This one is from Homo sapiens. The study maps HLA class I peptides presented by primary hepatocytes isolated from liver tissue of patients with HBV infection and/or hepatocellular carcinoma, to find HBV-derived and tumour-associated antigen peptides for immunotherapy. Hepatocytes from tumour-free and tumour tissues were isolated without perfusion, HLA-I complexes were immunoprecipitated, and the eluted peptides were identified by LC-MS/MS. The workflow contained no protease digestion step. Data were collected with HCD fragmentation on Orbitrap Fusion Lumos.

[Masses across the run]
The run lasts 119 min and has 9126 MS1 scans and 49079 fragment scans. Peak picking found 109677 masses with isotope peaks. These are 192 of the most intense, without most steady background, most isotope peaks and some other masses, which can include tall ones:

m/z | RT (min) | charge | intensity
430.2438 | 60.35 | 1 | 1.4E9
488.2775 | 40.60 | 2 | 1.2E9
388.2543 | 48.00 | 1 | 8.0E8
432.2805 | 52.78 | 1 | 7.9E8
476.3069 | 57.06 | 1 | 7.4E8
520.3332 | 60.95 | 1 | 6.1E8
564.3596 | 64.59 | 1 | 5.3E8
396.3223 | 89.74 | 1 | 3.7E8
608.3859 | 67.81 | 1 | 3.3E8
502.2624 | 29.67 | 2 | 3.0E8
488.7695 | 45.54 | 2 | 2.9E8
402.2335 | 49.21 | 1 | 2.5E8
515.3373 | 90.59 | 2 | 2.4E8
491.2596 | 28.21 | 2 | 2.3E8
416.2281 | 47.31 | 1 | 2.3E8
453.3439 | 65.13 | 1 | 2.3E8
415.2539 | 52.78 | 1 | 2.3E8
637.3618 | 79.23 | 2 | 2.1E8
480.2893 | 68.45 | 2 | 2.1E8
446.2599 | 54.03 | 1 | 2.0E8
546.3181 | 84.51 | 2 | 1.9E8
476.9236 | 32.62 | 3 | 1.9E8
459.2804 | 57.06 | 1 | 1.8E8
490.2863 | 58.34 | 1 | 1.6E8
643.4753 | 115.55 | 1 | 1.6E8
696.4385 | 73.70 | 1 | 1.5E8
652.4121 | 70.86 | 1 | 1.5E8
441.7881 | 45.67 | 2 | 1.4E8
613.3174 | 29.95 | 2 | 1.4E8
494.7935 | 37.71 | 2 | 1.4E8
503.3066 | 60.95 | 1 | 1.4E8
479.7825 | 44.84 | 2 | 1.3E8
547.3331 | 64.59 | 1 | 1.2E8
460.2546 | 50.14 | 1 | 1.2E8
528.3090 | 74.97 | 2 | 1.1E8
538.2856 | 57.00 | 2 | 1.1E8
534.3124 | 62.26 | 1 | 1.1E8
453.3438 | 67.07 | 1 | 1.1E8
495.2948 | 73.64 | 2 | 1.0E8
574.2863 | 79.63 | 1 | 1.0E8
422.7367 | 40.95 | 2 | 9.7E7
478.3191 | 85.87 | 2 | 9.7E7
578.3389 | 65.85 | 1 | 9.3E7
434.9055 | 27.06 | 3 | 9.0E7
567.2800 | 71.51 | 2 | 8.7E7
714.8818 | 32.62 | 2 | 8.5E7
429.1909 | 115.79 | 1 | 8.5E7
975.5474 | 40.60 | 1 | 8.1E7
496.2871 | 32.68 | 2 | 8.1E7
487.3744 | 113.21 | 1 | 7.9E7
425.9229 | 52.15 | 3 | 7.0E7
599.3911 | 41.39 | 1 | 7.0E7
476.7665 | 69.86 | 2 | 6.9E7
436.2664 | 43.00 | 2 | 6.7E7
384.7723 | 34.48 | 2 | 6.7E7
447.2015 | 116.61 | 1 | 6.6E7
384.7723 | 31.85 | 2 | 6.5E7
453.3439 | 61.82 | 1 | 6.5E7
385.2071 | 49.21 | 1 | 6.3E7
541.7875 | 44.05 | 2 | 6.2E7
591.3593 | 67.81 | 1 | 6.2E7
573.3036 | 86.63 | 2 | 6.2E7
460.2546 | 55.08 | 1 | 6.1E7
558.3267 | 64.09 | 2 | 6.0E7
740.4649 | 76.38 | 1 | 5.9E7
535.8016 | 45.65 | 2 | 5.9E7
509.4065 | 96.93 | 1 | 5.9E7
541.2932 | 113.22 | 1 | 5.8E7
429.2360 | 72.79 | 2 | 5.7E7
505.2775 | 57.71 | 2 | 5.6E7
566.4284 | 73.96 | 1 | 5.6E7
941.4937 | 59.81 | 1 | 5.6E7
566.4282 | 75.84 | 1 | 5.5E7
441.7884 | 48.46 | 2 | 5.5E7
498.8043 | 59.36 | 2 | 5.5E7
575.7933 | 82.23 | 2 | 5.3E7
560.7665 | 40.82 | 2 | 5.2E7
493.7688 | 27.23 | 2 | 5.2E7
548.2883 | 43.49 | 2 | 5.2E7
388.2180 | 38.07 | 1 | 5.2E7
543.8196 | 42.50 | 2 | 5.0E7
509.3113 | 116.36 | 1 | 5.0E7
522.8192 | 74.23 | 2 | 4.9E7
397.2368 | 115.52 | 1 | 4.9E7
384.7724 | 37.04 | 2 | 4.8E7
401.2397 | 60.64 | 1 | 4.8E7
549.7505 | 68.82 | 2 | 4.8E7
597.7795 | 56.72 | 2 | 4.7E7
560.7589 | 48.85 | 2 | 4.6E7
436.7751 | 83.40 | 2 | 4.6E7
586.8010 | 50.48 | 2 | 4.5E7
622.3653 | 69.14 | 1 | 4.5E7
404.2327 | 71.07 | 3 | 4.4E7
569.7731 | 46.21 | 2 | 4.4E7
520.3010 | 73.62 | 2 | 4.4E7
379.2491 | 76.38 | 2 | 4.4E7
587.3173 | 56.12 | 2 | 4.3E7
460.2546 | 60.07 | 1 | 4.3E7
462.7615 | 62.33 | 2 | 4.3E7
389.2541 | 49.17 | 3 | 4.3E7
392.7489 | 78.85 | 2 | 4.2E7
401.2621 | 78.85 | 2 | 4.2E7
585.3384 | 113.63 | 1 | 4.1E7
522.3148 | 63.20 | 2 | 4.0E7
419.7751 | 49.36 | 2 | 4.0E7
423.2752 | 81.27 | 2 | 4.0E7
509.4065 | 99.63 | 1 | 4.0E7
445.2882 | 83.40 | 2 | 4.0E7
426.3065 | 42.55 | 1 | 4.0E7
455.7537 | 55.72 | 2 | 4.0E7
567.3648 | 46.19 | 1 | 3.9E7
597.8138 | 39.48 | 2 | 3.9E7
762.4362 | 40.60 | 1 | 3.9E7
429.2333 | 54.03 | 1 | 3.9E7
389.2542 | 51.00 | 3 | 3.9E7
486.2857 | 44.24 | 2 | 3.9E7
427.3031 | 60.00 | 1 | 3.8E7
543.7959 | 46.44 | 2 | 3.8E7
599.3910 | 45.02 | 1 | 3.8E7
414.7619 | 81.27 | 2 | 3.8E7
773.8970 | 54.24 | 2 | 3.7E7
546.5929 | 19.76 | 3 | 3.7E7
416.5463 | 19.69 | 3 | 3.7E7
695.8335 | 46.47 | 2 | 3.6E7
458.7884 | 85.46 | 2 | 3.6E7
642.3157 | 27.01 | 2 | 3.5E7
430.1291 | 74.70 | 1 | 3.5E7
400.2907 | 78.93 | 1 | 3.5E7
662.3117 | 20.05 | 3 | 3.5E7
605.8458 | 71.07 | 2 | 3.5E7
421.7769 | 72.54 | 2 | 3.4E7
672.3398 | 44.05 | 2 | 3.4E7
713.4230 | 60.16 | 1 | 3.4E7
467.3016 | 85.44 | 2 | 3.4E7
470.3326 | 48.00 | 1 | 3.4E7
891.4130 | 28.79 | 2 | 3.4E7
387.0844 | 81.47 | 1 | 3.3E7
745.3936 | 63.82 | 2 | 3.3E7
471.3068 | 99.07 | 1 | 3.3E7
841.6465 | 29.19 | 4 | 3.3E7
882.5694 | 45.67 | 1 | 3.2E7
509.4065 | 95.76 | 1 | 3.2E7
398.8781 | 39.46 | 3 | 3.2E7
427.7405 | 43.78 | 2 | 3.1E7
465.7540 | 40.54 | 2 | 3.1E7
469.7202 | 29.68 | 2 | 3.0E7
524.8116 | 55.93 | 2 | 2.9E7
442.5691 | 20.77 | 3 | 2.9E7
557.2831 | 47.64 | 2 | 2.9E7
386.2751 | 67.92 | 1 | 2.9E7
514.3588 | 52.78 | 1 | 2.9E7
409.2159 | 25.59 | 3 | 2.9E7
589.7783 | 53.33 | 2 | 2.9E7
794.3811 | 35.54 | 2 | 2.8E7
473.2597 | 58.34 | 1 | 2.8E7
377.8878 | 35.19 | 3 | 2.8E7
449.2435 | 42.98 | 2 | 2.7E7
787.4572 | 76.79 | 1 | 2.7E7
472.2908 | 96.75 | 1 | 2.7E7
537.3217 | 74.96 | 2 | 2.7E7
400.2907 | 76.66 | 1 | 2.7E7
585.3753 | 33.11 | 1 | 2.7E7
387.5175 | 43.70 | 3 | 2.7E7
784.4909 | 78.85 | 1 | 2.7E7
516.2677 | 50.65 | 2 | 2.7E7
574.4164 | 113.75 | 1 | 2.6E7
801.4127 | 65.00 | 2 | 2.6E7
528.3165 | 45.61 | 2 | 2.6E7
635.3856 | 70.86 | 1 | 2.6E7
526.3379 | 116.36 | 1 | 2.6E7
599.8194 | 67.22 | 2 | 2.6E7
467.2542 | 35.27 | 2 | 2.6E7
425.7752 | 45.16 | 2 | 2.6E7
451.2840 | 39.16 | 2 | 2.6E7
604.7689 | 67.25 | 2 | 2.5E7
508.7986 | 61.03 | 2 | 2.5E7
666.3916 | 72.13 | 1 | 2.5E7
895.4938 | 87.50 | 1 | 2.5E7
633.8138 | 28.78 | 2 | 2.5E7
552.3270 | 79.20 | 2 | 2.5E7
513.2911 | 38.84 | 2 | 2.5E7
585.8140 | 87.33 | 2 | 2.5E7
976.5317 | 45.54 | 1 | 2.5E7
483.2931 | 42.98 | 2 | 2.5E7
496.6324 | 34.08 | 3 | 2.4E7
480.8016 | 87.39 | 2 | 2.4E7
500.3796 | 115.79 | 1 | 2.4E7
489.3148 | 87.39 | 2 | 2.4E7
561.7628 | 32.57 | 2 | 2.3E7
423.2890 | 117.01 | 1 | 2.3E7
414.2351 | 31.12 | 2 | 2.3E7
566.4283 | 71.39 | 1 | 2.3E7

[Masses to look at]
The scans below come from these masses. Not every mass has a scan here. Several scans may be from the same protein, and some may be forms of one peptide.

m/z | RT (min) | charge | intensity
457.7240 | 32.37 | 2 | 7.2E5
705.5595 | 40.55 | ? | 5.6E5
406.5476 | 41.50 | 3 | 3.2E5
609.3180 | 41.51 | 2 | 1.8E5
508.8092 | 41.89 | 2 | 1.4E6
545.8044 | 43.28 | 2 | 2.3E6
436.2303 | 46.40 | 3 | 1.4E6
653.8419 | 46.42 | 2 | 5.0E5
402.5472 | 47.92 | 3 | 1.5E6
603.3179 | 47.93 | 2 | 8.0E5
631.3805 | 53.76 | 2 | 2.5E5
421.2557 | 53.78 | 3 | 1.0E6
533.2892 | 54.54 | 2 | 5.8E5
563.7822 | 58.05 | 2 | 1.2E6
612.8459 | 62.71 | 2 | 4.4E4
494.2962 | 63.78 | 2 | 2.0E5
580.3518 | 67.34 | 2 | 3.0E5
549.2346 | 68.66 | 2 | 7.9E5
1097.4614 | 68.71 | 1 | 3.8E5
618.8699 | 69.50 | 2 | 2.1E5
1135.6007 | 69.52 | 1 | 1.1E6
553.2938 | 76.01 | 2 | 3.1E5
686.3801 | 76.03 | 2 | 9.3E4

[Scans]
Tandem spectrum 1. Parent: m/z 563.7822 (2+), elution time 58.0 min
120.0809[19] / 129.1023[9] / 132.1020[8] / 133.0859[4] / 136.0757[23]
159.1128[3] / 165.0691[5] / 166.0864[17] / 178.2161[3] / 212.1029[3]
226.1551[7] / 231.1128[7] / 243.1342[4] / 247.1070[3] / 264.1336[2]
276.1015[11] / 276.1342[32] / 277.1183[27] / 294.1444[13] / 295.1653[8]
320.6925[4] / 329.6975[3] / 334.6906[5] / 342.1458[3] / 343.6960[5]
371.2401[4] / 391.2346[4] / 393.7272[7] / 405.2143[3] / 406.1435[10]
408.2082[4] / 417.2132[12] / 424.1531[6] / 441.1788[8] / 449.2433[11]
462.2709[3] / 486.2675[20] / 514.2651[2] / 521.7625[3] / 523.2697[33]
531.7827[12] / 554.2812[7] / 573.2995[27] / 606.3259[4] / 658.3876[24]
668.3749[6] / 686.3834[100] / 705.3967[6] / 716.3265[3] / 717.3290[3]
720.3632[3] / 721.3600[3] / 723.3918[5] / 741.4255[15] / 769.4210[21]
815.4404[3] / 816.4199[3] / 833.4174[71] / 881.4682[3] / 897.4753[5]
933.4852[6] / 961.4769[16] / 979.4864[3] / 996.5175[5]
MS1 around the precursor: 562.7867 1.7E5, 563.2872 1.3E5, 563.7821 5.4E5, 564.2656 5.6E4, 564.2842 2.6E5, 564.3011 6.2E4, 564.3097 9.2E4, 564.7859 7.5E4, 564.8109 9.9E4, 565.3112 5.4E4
Top hit: RTLDSLM[+15.9949]QF
ID confidence: 99%
Source protein: Signal transducer and activator of transcription 3 (STAT3, P40763)
Interpreted peaks:
166.0864 y1
294.1444 y2
441.1788 y3
371.2401 b3
486.2675 b4
573.2995 b5
686.3834 b6
343.6960 b6(2+)
833.4174 b7
417.2132 b7(2+)
961.4769 b8
276.1342 y2-18
277.1183 y2-17
424.1531 y3-17
668.3749 b6-18
334.6906 b6-18(2+)
769.4210 b7-64
408.2082 b7-18(2+)
897.4753 b8-64
658.3876 a6
933.4852 a8
531.7827 parent-64(2+)
276.1015 internal M[+15.9949]Q
120.0809 imm(F)

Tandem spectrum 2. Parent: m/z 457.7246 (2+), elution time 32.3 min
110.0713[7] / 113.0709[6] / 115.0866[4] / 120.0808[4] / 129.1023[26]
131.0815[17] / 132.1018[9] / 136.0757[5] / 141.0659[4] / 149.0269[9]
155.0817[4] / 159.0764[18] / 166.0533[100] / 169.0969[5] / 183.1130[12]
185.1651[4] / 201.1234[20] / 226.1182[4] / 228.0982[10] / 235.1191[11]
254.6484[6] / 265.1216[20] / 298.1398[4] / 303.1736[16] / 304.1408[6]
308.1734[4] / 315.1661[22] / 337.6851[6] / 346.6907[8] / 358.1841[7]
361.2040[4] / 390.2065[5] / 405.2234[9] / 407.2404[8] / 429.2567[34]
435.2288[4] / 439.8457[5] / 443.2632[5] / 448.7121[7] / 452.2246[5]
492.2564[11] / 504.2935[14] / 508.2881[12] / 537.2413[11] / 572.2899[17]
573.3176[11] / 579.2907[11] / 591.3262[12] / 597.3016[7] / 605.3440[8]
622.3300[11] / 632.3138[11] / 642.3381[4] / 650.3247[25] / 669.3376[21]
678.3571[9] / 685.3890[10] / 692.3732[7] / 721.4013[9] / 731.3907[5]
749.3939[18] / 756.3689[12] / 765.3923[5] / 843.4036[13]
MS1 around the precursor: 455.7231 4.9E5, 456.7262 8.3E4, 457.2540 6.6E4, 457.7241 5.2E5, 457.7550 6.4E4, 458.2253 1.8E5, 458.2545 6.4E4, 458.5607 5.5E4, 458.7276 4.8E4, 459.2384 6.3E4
Top hit: ASSPHGLVM[+15.9949]
ID confidence: 99%
Source protein: Uncharacterized protein C3orf38 (C3orf38, Q5JPI3)
Interpreted peaks:
166.0533 y1
265.1216 y2
435.2288 y4
572.2899 y5
669.3376 y6
756.3689 y7
843.4036 y8
159.0764 b2
537.2413 b6
650.3247 b7
749.3939 b8
201.1234 y2-64
508.2881 y5-64
605.3440 y6-64
692.3732 y7-64
141.0659 b2-18
228.0982 b3-18
632.3138 b7-18
731.3907 b8-18
131.0815 a2
622.3300 a7
721.4013 a8
235.1191 internal PH
308.1734 internal HGL
405.2234 internal PHGL
407.2404 internal HGLV
504.2935 internal PHGLV
110.0713 imm(H)

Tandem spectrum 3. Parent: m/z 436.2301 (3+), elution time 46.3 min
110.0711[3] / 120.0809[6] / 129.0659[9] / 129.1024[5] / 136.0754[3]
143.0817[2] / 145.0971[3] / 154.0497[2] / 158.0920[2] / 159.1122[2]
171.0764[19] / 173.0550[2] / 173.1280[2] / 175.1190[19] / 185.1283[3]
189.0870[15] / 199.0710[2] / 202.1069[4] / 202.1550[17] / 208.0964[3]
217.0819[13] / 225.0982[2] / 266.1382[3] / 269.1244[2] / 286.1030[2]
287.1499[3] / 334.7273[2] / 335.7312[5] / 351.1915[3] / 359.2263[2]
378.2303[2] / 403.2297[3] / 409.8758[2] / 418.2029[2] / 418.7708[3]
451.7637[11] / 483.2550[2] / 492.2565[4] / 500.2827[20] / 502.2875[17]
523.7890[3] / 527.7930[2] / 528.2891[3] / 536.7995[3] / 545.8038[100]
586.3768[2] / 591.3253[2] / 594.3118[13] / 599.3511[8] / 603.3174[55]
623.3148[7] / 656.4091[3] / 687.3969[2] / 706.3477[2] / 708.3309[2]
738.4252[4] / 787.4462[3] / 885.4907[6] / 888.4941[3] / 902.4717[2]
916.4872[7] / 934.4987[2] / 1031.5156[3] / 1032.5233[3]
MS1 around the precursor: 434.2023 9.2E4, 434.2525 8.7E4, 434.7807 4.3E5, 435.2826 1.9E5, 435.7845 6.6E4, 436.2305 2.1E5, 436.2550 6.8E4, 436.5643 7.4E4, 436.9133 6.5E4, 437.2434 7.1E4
Top hit: TDSTFRVPVER
ID confidence: 99%
Source protein: Ceruloplasmin (CP, P00450)
Interpreted peaks:
175.1190 y1
403.2297 y3
500.2827 y4
599.3511 y5
378.2303 y6(2+)
451.7637 y7(2+)
502.2875 y8(2+)
545.8038 y9(2+)
603.3174 y10(2+)
217.0819 b2
708.3309 b6
158.0920 y1-17
483.2550 y4-17
738.4252 y6-17
885.4907 y7-17
536.7995 y9-18(2+)
594.3118 y10-18(2+)
199.0710 b2-18
286.1030 b3-18
189.0870 a2
492.2565 internal STFR
120.0809 imm(F)

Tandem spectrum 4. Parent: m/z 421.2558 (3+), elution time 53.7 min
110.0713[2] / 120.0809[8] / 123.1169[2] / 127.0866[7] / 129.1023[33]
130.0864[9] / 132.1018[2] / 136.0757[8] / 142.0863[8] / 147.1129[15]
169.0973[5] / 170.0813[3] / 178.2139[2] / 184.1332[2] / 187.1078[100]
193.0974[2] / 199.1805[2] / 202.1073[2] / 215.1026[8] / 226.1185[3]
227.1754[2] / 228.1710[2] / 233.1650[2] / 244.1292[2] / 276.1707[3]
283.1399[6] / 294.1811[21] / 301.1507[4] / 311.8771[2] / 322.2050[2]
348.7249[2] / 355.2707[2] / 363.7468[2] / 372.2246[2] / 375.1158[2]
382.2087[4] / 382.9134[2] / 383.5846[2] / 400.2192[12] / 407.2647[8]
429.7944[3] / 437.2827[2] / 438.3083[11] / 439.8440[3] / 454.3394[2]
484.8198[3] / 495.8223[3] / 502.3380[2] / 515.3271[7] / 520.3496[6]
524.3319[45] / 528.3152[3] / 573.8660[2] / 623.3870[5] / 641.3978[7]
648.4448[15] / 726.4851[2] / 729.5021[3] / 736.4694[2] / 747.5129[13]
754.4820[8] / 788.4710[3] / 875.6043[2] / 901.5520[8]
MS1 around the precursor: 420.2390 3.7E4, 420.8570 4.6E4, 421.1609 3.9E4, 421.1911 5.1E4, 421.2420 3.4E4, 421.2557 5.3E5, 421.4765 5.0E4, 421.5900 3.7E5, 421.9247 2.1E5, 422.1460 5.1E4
Top hit: DVGDKVKIIFK
ID confidence: 99%
Source protein: Ceruloplasmin (CP, P00450)
Interpreted peaks:
147.1129 y1
294.1811 y2
407.2647 y3
520.3496 y4
648.4448 y5
747.5129 y6
875.6043 y7
438.3083 y7(2+)
495.8223 y8(2+)
524.3319 y9(2+)
573.8660 y10(2+)
382.9134 y10(3+)
215.1026 b2
129.1023 y1-18
130.0864 y1-17
276.1707 y2-18
502.3380 y4-18
429.7944 y7-17(2+)
515.3271 y9-18(2+)
187.1078 a2
244.1292 a3
199.1805 internal II-28
227.1754 internal II
228.1710 internal KV
301.1507 internal GDK
355.2707 internal KII
400.2192 internal VGDK
454.3394 internal VKII
120.0809 imm(F)

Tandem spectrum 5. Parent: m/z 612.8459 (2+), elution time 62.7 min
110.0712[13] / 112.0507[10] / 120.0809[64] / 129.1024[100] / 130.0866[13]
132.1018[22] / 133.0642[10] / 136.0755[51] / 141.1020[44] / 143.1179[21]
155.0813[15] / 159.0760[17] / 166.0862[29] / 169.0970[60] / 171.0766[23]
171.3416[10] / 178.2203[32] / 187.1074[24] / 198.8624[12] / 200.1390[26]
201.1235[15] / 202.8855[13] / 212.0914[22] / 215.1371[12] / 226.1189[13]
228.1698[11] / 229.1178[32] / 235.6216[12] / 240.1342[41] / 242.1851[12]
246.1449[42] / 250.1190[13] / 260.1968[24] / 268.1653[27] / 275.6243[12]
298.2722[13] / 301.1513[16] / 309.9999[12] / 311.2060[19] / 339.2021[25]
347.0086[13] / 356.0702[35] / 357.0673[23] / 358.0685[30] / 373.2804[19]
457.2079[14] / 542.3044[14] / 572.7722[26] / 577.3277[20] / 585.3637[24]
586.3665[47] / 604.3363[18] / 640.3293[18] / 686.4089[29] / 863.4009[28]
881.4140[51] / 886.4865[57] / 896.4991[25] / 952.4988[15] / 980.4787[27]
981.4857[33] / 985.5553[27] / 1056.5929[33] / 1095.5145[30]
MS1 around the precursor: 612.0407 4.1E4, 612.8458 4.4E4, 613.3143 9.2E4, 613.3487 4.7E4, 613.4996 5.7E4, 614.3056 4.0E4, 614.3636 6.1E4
Top hit: APAVAETPDIKL
ID confidence: 99%
Source protein: Small ribosomal subunit protein uS7 (RPS5, P46782)
Interpreted peaks:
132.1018 y1
260.1968 y2
373.2804 y3
585.3637 y5
686.4089 y6
886.4865 y8
985.5553 y9
1056.5929 y10
577.3277 y11(2+)
169.0970 b2
240.1342 b3
339.2021 b4
640.3293 b7
242.1851 y2-18
141.1020 a2
311.2060 a4
604.3363 parent-17(2+)
268.1653 internal PAV

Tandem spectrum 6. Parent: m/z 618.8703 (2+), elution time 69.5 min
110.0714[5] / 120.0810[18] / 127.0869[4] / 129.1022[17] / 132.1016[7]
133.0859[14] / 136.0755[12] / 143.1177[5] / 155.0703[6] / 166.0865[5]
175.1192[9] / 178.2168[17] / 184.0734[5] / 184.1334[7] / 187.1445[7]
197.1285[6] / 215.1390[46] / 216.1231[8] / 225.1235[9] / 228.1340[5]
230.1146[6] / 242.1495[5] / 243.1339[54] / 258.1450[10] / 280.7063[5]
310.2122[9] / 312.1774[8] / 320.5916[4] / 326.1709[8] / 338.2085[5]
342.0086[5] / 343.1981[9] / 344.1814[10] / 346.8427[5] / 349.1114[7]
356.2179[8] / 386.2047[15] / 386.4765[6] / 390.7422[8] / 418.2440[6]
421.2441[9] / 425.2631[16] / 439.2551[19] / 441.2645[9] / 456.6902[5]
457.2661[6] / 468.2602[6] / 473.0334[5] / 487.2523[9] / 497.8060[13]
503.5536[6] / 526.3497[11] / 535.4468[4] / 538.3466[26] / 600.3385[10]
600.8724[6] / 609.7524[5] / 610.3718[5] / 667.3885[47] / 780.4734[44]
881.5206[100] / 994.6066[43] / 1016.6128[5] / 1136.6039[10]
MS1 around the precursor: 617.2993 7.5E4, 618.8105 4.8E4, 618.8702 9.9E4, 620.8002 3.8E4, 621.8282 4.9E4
Top hit: ELITLELIHR
ID confidence: 50%
Lower-ranked matches: ELITLEIIHR (50%)
The I/L forms fit the peaks equally well.
Source protein: AP-1 complex subunit sigma-1A (AP1S1, P61966) (or a close relative)
Interpreted peaks under the best match:
175.1192 y1
312.1774 y2
425.2631 y3
538.3466 y4
667.3885 y5
780.4734 y6
390.7422 y6(2+)
881.5206 y7
441.2645 y7(2+)
994.6066 y8
497.8060 y8(2+)
243.1339 b2
356.2179 b3
457.2661 b4
225.1235 b2-18
338.2085 b3-18
439.2551 b4-18
215.1390 a2
326.1709 internal TLE-18
344.1814 internal TLE
110.0714 imm(H)

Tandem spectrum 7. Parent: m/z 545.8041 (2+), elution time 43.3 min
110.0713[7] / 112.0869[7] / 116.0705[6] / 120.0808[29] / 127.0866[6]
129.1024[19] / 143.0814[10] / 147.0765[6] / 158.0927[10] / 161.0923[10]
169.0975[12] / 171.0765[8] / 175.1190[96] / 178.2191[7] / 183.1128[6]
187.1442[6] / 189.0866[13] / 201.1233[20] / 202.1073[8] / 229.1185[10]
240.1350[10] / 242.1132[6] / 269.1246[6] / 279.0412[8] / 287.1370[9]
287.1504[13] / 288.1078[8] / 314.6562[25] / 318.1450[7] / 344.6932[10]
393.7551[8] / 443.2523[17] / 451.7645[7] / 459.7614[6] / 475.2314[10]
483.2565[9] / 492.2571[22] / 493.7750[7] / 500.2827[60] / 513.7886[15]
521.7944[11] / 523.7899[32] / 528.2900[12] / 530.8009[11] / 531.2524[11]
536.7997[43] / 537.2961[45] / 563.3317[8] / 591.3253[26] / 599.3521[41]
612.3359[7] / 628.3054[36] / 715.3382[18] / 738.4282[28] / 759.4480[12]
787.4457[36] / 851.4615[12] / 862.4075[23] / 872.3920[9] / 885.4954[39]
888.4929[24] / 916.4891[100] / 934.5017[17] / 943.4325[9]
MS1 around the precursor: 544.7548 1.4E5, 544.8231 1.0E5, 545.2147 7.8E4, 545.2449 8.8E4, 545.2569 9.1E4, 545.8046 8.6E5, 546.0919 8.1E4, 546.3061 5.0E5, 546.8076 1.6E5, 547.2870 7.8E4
Against scan 3, the neutral mass is about 216.07 Da lighter. The peaks in common include scan 3's y1, y4, y5 and y7(2+). Moved by the same mass: that scan's b6 to 492.2571 (b4 here).
Top hit: STFRVPVER
ID confidence: 99%
Source protein: Ceruloplasmin (CP, P00450)
Interpreted peaks:
175.1190 y1
500.2827 y4
599.3521 y5
451.7645 y7(2+)
189.0866 b2
492.2571 b4
591.3253 b5
344.6932 b6(2+)
787.4457 b7
916.4891 b8
158.0927 y1-17
287.1370 y2-17
483.2565 y4-17
738.4282 y6-17
885.4954 y7-17
443.2523 y7-17(2+)
493.7750 y8-17(2+)
171.0765 b2-18
318.1450 b3-18
475.2314 b4-17
161.0923 a2
563.3317 a5
759.4480 a7
888.4929 a8
536.7997 parent-18(2+)
537.2961 parent-17(2+)
201.1233 internal VE-28
229.1185 internal VE
112.0869 imm(R-17)
120.0808 imm(F)

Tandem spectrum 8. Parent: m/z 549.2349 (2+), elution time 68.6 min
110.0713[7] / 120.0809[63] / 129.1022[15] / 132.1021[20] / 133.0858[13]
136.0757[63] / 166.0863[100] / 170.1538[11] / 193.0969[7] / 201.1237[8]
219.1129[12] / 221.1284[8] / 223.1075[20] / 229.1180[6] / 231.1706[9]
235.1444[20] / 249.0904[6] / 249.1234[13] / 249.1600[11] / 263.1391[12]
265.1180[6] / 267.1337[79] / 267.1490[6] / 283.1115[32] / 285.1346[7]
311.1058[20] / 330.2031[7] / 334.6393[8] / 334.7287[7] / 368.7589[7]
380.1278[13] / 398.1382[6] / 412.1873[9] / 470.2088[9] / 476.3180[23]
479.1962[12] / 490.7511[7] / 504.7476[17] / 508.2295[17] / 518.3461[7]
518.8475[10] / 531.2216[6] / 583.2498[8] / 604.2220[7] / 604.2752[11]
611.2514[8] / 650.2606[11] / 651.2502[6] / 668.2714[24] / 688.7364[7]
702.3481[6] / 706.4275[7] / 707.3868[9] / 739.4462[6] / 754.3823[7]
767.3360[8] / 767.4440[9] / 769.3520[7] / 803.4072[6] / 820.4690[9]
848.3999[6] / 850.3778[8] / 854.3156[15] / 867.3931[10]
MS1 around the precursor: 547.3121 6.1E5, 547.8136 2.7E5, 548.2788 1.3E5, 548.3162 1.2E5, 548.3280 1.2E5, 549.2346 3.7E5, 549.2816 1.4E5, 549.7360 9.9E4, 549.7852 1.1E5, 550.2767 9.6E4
Top hit: M[+15.9949]YSVNGYTF
ID confidence: 99%
Source protein: Ceruloplasmin (CP, P00450)
Interpreted peaks:
166.0863 y1
267.1337 y2
311.1058 b2
398.1382 b3
611.2514 b5
668.2714 b6
249.1234 y2-18
412.1873 y3-18
583.2498 y5-18
769.3520 y7-18
380.1278 b3-18
479.1962 b4-18
604.2752 b6-64
650.2606 b6-18
651.2502 b6-17
767.3360 b7-64
283.1115 a2
265.1180 internal YT
120.0809 imm(F)
136.0757 imm(Y)

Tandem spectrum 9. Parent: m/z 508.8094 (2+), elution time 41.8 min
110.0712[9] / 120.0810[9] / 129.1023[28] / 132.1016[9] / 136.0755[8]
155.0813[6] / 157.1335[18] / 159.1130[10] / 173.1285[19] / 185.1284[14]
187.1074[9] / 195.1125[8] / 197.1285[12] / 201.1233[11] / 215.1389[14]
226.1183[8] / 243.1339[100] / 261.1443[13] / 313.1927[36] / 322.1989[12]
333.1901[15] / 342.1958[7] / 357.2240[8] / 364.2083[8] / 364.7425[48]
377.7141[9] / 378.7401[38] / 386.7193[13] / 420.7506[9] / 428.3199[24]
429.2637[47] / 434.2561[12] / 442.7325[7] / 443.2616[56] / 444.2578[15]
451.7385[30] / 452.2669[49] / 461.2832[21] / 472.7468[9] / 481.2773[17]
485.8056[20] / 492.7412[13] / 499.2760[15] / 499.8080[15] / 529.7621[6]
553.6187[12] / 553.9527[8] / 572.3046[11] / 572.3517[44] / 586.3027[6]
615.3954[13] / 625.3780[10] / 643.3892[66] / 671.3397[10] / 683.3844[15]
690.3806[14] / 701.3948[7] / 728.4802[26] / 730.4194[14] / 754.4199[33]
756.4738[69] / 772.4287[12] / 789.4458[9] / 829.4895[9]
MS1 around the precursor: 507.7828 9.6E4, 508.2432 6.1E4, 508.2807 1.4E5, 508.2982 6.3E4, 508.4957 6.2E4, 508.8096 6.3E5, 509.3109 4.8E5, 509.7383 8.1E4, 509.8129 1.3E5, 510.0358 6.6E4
Top hit: RVTSKALEL
ID confidence: 99%
Source protein: Phospholipid transfer protein (PLTP, P55058)
Interpreted peaks:
132.1016 y1
261.1443 y2
357.2240 b3
444.2578 b4
572.3517 b5
643.3892 b6
322.1989 b6(2+)
756.4738 b7
378.7401 b7(2+)
443.2616 b8(2+)
243.1339 y2-18
625.3780 b6-18
313.1927 b6-18(2+)
434.2561 b8-18(2+)
615.3954 a6
728.4802 a7
499.8080 parent-18(2+)
157.1335 internal AL-28
173.1285 internal VT-28
185.1284 internal AL
201.1233 internal VT

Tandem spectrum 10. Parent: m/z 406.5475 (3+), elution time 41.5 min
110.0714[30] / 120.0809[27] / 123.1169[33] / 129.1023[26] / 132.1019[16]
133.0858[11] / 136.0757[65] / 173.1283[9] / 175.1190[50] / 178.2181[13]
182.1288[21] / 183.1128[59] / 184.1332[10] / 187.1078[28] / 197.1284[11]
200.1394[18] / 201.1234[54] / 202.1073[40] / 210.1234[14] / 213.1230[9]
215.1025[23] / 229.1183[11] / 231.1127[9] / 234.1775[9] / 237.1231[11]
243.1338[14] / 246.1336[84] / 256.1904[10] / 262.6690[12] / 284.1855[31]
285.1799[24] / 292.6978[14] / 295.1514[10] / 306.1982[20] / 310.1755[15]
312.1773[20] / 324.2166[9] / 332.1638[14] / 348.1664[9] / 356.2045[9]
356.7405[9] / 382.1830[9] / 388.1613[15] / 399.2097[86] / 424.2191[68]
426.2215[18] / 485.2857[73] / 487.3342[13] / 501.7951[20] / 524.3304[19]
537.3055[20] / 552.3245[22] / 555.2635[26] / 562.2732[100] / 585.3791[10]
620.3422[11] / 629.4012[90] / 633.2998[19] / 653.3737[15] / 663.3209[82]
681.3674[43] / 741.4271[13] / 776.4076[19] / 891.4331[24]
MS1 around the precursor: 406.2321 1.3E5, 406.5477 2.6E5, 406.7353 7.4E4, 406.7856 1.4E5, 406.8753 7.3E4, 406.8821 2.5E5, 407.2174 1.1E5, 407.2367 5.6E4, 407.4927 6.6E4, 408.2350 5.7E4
Top hit: QVVDLTYSHR
ID confidence: 99%
Source protein: E3 ubiquitin-protein ligase HECTD3 (HECTD3, Q5T447)
Interpreted peaks:
175.1190 y1
312.1773 y2
399.2097 y3
562.2732 y4
663.3209 y5
332.1638 y5(2+)
776.4076 y6
891.4331 y7
295.1514 y2-17
382.1830 y3-17
210.1234 b2-18
310.1755 b3-17
424.2191 b4-18
537.3055 b5-18
200.1394 a2
388.1613 internal YSH
110.0714 imm(H)
136.0757 imm(Y)

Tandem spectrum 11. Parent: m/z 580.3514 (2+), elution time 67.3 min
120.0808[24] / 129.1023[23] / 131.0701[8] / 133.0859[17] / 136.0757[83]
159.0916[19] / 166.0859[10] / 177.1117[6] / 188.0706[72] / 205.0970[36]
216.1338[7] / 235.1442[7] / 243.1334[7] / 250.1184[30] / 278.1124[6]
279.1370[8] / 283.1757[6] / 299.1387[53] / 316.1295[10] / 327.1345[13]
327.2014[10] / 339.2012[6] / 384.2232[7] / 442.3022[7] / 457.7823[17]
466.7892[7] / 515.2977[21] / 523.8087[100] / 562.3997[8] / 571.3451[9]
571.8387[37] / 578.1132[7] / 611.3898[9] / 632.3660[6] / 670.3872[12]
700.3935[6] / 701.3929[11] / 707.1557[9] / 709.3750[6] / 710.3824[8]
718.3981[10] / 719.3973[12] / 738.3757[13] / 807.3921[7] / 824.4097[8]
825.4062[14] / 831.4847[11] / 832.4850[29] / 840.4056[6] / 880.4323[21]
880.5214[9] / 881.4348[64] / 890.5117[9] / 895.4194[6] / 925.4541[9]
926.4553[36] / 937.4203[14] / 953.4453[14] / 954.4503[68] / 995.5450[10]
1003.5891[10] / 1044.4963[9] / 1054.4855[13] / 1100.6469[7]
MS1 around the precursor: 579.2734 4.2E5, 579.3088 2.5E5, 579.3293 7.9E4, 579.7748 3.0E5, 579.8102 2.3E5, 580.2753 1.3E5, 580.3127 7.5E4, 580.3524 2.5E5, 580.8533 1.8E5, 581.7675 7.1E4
Top hit: no reliable match

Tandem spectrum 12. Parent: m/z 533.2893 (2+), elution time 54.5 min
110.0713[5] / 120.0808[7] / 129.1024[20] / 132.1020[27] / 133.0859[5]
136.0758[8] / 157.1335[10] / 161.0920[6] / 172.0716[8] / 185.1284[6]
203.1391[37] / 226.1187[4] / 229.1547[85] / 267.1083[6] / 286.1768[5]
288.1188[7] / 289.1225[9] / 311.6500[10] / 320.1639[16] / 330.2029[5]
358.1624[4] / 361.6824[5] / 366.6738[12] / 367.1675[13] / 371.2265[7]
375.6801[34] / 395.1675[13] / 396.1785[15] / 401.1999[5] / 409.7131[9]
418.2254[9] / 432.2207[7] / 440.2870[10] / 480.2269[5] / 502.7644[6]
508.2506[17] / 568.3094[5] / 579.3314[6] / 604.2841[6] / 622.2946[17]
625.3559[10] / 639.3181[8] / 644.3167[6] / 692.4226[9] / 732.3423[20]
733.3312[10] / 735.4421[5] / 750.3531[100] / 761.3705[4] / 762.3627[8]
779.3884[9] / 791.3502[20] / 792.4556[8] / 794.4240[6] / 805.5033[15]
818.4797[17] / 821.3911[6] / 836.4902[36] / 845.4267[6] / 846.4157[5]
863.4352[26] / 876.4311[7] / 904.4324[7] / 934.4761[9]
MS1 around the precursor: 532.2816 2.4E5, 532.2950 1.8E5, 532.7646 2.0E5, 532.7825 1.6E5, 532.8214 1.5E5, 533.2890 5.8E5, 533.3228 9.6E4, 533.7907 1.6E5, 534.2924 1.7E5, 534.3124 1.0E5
Top hit: EHQINQIAL
ID confidence: 99%
Source protein: Kinesin-like protein KIF21B (KIF21B, O75037)
Interpreted peaks:
132.1020 y1
203.1391 y2
267.1083 b2
395.1675 b3
508.2506 b4
622.2946 b5
311.6500 b5(2+)
750.3531 b6
375.6801 b6(2+)
863.4352 b7
432.2207 b7(2+)
934.4761 b8
185.1284 y2-18
604.2841 b5-18
732.3423 b6-18
733.3312 b6-17
366.6738 b6-18(2+)
845.4267 b7-18
846.4157 b7-17
110.0713 imm(H)

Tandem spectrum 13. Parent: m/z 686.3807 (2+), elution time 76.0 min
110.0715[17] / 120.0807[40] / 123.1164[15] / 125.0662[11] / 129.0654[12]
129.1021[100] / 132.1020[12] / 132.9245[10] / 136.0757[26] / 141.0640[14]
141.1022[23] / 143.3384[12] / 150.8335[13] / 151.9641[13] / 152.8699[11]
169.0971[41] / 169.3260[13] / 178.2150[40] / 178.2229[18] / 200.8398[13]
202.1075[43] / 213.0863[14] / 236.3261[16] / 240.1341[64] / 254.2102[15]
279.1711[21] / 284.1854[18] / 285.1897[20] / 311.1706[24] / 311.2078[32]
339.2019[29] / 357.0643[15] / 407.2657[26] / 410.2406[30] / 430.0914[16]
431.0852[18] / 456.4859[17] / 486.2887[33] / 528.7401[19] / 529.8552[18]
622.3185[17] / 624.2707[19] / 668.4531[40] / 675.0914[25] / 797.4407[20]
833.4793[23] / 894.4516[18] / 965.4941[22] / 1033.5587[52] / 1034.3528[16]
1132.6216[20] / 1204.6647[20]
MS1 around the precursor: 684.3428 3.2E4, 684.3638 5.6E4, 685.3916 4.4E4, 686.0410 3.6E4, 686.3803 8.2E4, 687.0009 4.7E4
Against scan 5, the neutral mass is about 147.07 Da heavier. The peaks in common include that scan's b2, b3 and b4. Moved by the same mass: that scan's y1 to 279.1711 (y2 here), y2 to 407.2657 (y3 here), y6 to 833.4793 (y7 here), y8 to 1033.5587 (y9 here), y9 to 1132.6216 (y10 here).
Top hit: APAVAETPDIKLF
ID confidence: 99%
Source protein: Small ribosomal subunit protein uS7 (RPS5, P46782)
Interpreted peaks:
279.1711 y2
407.2657 y3
833.4793 y7
1033.5587 y9
1132.6216 y10
169.0971 b2
240.1341 b3
339.2019 b4
410.2406 b5
965.4941 b10
622.3185 b7-18
141.1022 a2
311.2078 a4
120.0807 imm(F)

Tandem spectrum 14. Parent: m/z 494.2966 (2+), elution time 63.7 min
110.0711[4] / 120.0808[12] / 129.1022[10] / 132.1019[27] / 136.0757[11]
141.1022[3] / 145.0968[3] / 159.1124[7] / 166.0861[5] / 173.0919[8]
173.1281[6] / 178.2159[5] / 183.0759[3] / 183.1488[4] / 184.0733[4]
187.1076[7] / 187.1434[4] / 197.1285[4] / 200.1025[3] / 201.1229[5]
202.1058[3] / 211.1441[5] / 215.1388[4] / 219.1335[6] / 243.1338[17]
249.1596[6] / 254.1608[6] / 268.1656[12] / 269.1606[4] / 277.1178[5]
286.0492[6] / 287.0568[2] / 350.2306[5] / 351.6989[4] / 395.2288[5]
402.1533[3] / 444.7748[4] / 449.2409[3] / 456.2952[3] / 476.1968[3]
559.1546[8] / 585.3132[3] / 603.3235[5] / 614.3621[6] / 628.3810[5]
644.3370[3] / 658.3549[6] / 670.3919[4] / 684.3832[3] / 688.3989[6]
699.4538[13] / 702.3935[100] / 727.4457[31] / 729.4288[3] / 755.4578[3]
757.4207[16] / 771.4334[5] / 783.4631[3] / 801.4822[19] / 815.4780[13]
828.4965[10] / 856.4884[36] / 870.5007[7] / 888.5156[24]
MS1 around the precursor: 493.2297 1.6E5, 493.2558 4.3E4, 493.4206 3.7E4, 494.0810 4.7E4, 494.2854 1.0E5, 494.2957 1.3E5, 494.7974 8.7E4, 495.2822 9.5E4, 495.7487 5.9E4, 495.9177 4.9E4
Top hit: VSIRTGLEL
ID confidence: 99%
Source protein: Phospholipid transfer protein (PLTP, P55058)
Interpreted peaks:
132.1019 y1
688.3989 y6
801.4822 y7
888.5156 y8
187.1076 b2
456.2952 b4
614.3621 b6
727.4457 b7
856.4884 b8
243.1338 y2-18
670.3919 y6-18
870.5007 y8-18
159.1124 a2
699.4538 a7
828.4965 a8

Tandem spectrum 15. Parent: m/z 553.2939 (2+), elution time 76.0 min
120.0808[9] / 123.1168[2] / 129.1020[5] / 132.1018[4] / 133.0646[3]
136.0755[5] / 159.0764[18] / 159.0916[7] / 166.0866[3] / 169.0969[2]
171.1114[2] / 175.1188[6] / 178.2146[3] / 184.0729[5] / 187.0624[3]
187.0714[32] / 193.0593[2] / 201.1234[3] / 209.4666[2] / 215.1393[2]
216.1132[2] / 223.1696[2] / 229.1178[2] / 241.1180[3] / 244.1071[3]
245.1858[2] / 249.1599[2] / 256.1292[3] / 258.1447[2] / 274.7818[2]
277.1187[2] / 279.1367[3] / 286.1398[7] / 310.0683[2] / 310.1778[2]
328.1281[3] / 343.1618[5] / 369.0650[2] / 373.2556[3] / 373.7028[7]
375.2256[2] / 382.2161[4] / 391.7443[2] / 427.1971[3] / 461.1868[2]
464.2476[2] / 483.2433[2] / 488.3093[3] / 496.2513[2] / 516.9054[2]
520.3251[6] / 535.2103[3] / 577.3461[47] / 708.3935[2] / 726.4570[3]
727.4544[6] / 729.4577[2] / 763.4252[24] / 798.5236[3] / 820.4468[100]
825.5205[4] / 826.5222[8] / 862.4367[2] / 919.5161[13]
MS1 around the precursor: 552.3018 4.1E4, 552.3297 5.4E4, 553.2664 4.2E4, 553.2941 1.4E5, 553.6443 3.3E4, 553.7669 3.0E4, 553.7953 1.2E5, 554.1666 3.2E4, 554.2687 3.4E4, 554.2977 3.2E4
Top hit: DAVGWGFVVR
ID confidence: 99%
Source protein: DEP domain-containing mTOR-interacting protein (DEPTOR, Q8TB45)
Interpreted peaks:
175.1188 y1
373.2556 y3
520.3251 y4
577.3461 y5
763.4252 y6
382.2161 y6(2+)
820.4468 y7
919.5161 y8
187.0714 b2
286.1398 b3
343.1618 b4
373.7028 y6-17(2+)
159.0764 a2
258.1447 a3
171.1114 internal AV
216.1132 internal GW-28
244.1071 internal GW
120.0808 imm(F)
159.0916 imm(W)

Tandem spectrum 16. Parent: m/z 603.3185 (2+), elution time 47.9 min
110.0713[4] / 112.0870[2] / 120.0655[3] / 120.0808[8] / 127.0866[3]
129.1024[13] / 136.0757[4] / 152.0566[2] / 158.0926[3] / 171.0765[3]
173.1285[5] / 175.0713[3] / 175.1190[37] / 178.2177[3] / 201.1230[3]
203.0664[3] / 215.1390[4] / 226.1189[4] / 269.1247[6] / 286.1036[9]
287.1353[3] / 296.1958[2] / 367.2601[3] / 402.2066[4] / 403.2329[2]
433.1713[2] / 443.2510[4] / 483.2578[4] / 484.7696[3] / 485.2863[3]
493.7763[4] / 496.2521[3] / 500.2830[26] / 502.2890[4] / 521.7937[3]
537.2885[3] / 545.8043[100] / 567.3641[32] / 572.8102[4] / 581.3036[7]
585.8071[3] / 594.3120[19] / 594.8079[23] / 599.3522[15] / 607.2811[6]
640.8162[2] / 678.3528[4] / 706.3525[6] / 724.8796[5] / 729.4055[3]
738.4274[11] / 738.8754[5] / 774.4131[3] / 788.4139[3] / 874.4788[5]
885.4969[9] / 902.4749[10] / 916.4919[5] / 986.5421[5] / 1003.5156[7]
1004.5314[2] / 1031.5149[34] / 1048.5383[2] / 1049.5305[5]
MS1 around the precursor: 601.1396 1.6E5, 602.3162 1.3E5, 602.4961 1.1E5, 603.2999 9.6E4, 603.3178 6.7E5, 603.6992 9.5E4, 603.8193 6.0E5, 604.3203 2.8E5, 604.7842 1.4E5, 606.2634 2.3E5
Relative to scan 3, the neutral mass is about 101.05 Da lighter. Recurring here: scan 3's y1, y3, y4, y5, y8(2+) and y9(2+). Shifted by that mass: scan 3's b6 to 607.2811 (b5 here).
Top hit: DSTFRVPVER
ID confidence: 99%
Source protein: Ceruloplasmin (CP, P00450)
Interpreted peaks:
175.1190 y1
403.2329 y3
500.2830 y4
599.3522 y5
502.2890 y8(2+)
545.8043 y9(2+)
203.0664 b2
607.2811 b5
706.3525 b6
402.2066 b7(2+)
902.4749 b8
1031.5149 b9
158.0926 y1-17
287.1353 y2-17
483.2578 y4-17
738.4274 y6-17
885.4969 y7-17
443.2510 y7-17(2+)
986.5421 y8-17
493.7763 y8-17(2+)
537.2885 y9-17(2+)
286.1036 b3-18
433.1713 b4-18
175.0713 a2
678.3528 a6
874.4788 a8
1003.5156 a9
594.3120 parent-18(2+)
594.8079 parent-17(2+)
296.1958 internal VPV
112.0870 imm(R-17)
120.0808 imm(F)

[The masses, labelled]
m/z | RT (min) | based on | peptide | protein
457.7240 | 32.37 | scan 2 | ASSPHGLVM[+15.9949] | C3orf38
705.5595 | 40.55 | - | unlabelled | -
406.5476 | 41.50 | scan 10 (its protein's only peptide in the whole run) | QVVDLTYSHR | HECTD3 (rests on one peptide)
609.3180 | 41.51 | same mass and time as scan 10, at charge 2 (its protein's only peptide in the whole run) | QVVDLTYSHR | HECTD3 (rests on one peptide)
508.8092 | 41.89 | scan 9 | RVTSKALEL | PLTP
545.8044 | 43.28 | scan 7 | STFRVPVER | CP
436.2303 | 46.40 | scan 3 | TDSTFRVPVER | CP
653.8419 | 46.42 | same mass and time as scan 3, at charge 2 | TDSTFRVPVER | CP
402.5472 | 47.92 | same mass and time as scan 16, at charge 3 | DSTFRVPVER | CP
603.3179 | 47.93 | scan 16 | DSTFRVPVER | CP
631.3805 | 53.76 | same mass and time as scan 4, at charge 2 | DVGDKVKIIFK | CP
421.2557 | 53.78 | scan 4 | DVGDKVKIIFK | CP
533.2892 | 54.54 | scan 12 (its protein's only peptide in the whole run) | EHQINQIAL | KIF21B (rests on one peptide)
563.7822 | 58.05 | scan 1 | RTLDSLM[+15.9949]QF | STAT3
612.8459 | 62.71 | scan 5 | APAVAETPDIKL | RPS5
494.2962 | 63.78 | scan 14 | VSIRTGLEL | PLTP
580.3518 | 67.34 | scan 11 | unlabelled | -
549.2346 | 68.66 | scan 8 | M[+15.9949]YSVNGYTF | CP
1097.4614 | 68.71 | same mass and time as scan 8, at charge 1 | M[+15.9949]YSVNGYTF | CP
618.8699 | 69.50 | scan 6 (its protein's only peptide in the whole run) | ELITLELIHR (I or L uncertain) | AP1S1 (or a close relative) (rests on one peptide)
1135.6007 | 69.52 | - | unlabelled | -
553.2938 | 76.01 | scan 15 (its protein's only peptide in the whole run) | DAVGWGFVVR | DEPTOR (rests on one peptide)
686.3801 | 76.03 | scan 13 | APAVAETPDIKLF | RPS5

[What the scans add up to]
- Scans 3, 4, 7, 8 and 16: 5 peptides of Ceruloplasmin (CP, P00450). These scans cover residues 259-267, 788-798 and 815-825 of its 1065 residues.
- Scans 5 and 13: 2 peptides of Small ribosomal subunit protein uS7 (RPS5, P46782). These scans cover residues 8-20 of its 204 residues.
- Scans 9 and 14: 2 peptides of Phospholipid transfer protein (PLTP, P55058). These scans cover residues 25-33 and 123-131 of its 493 residues.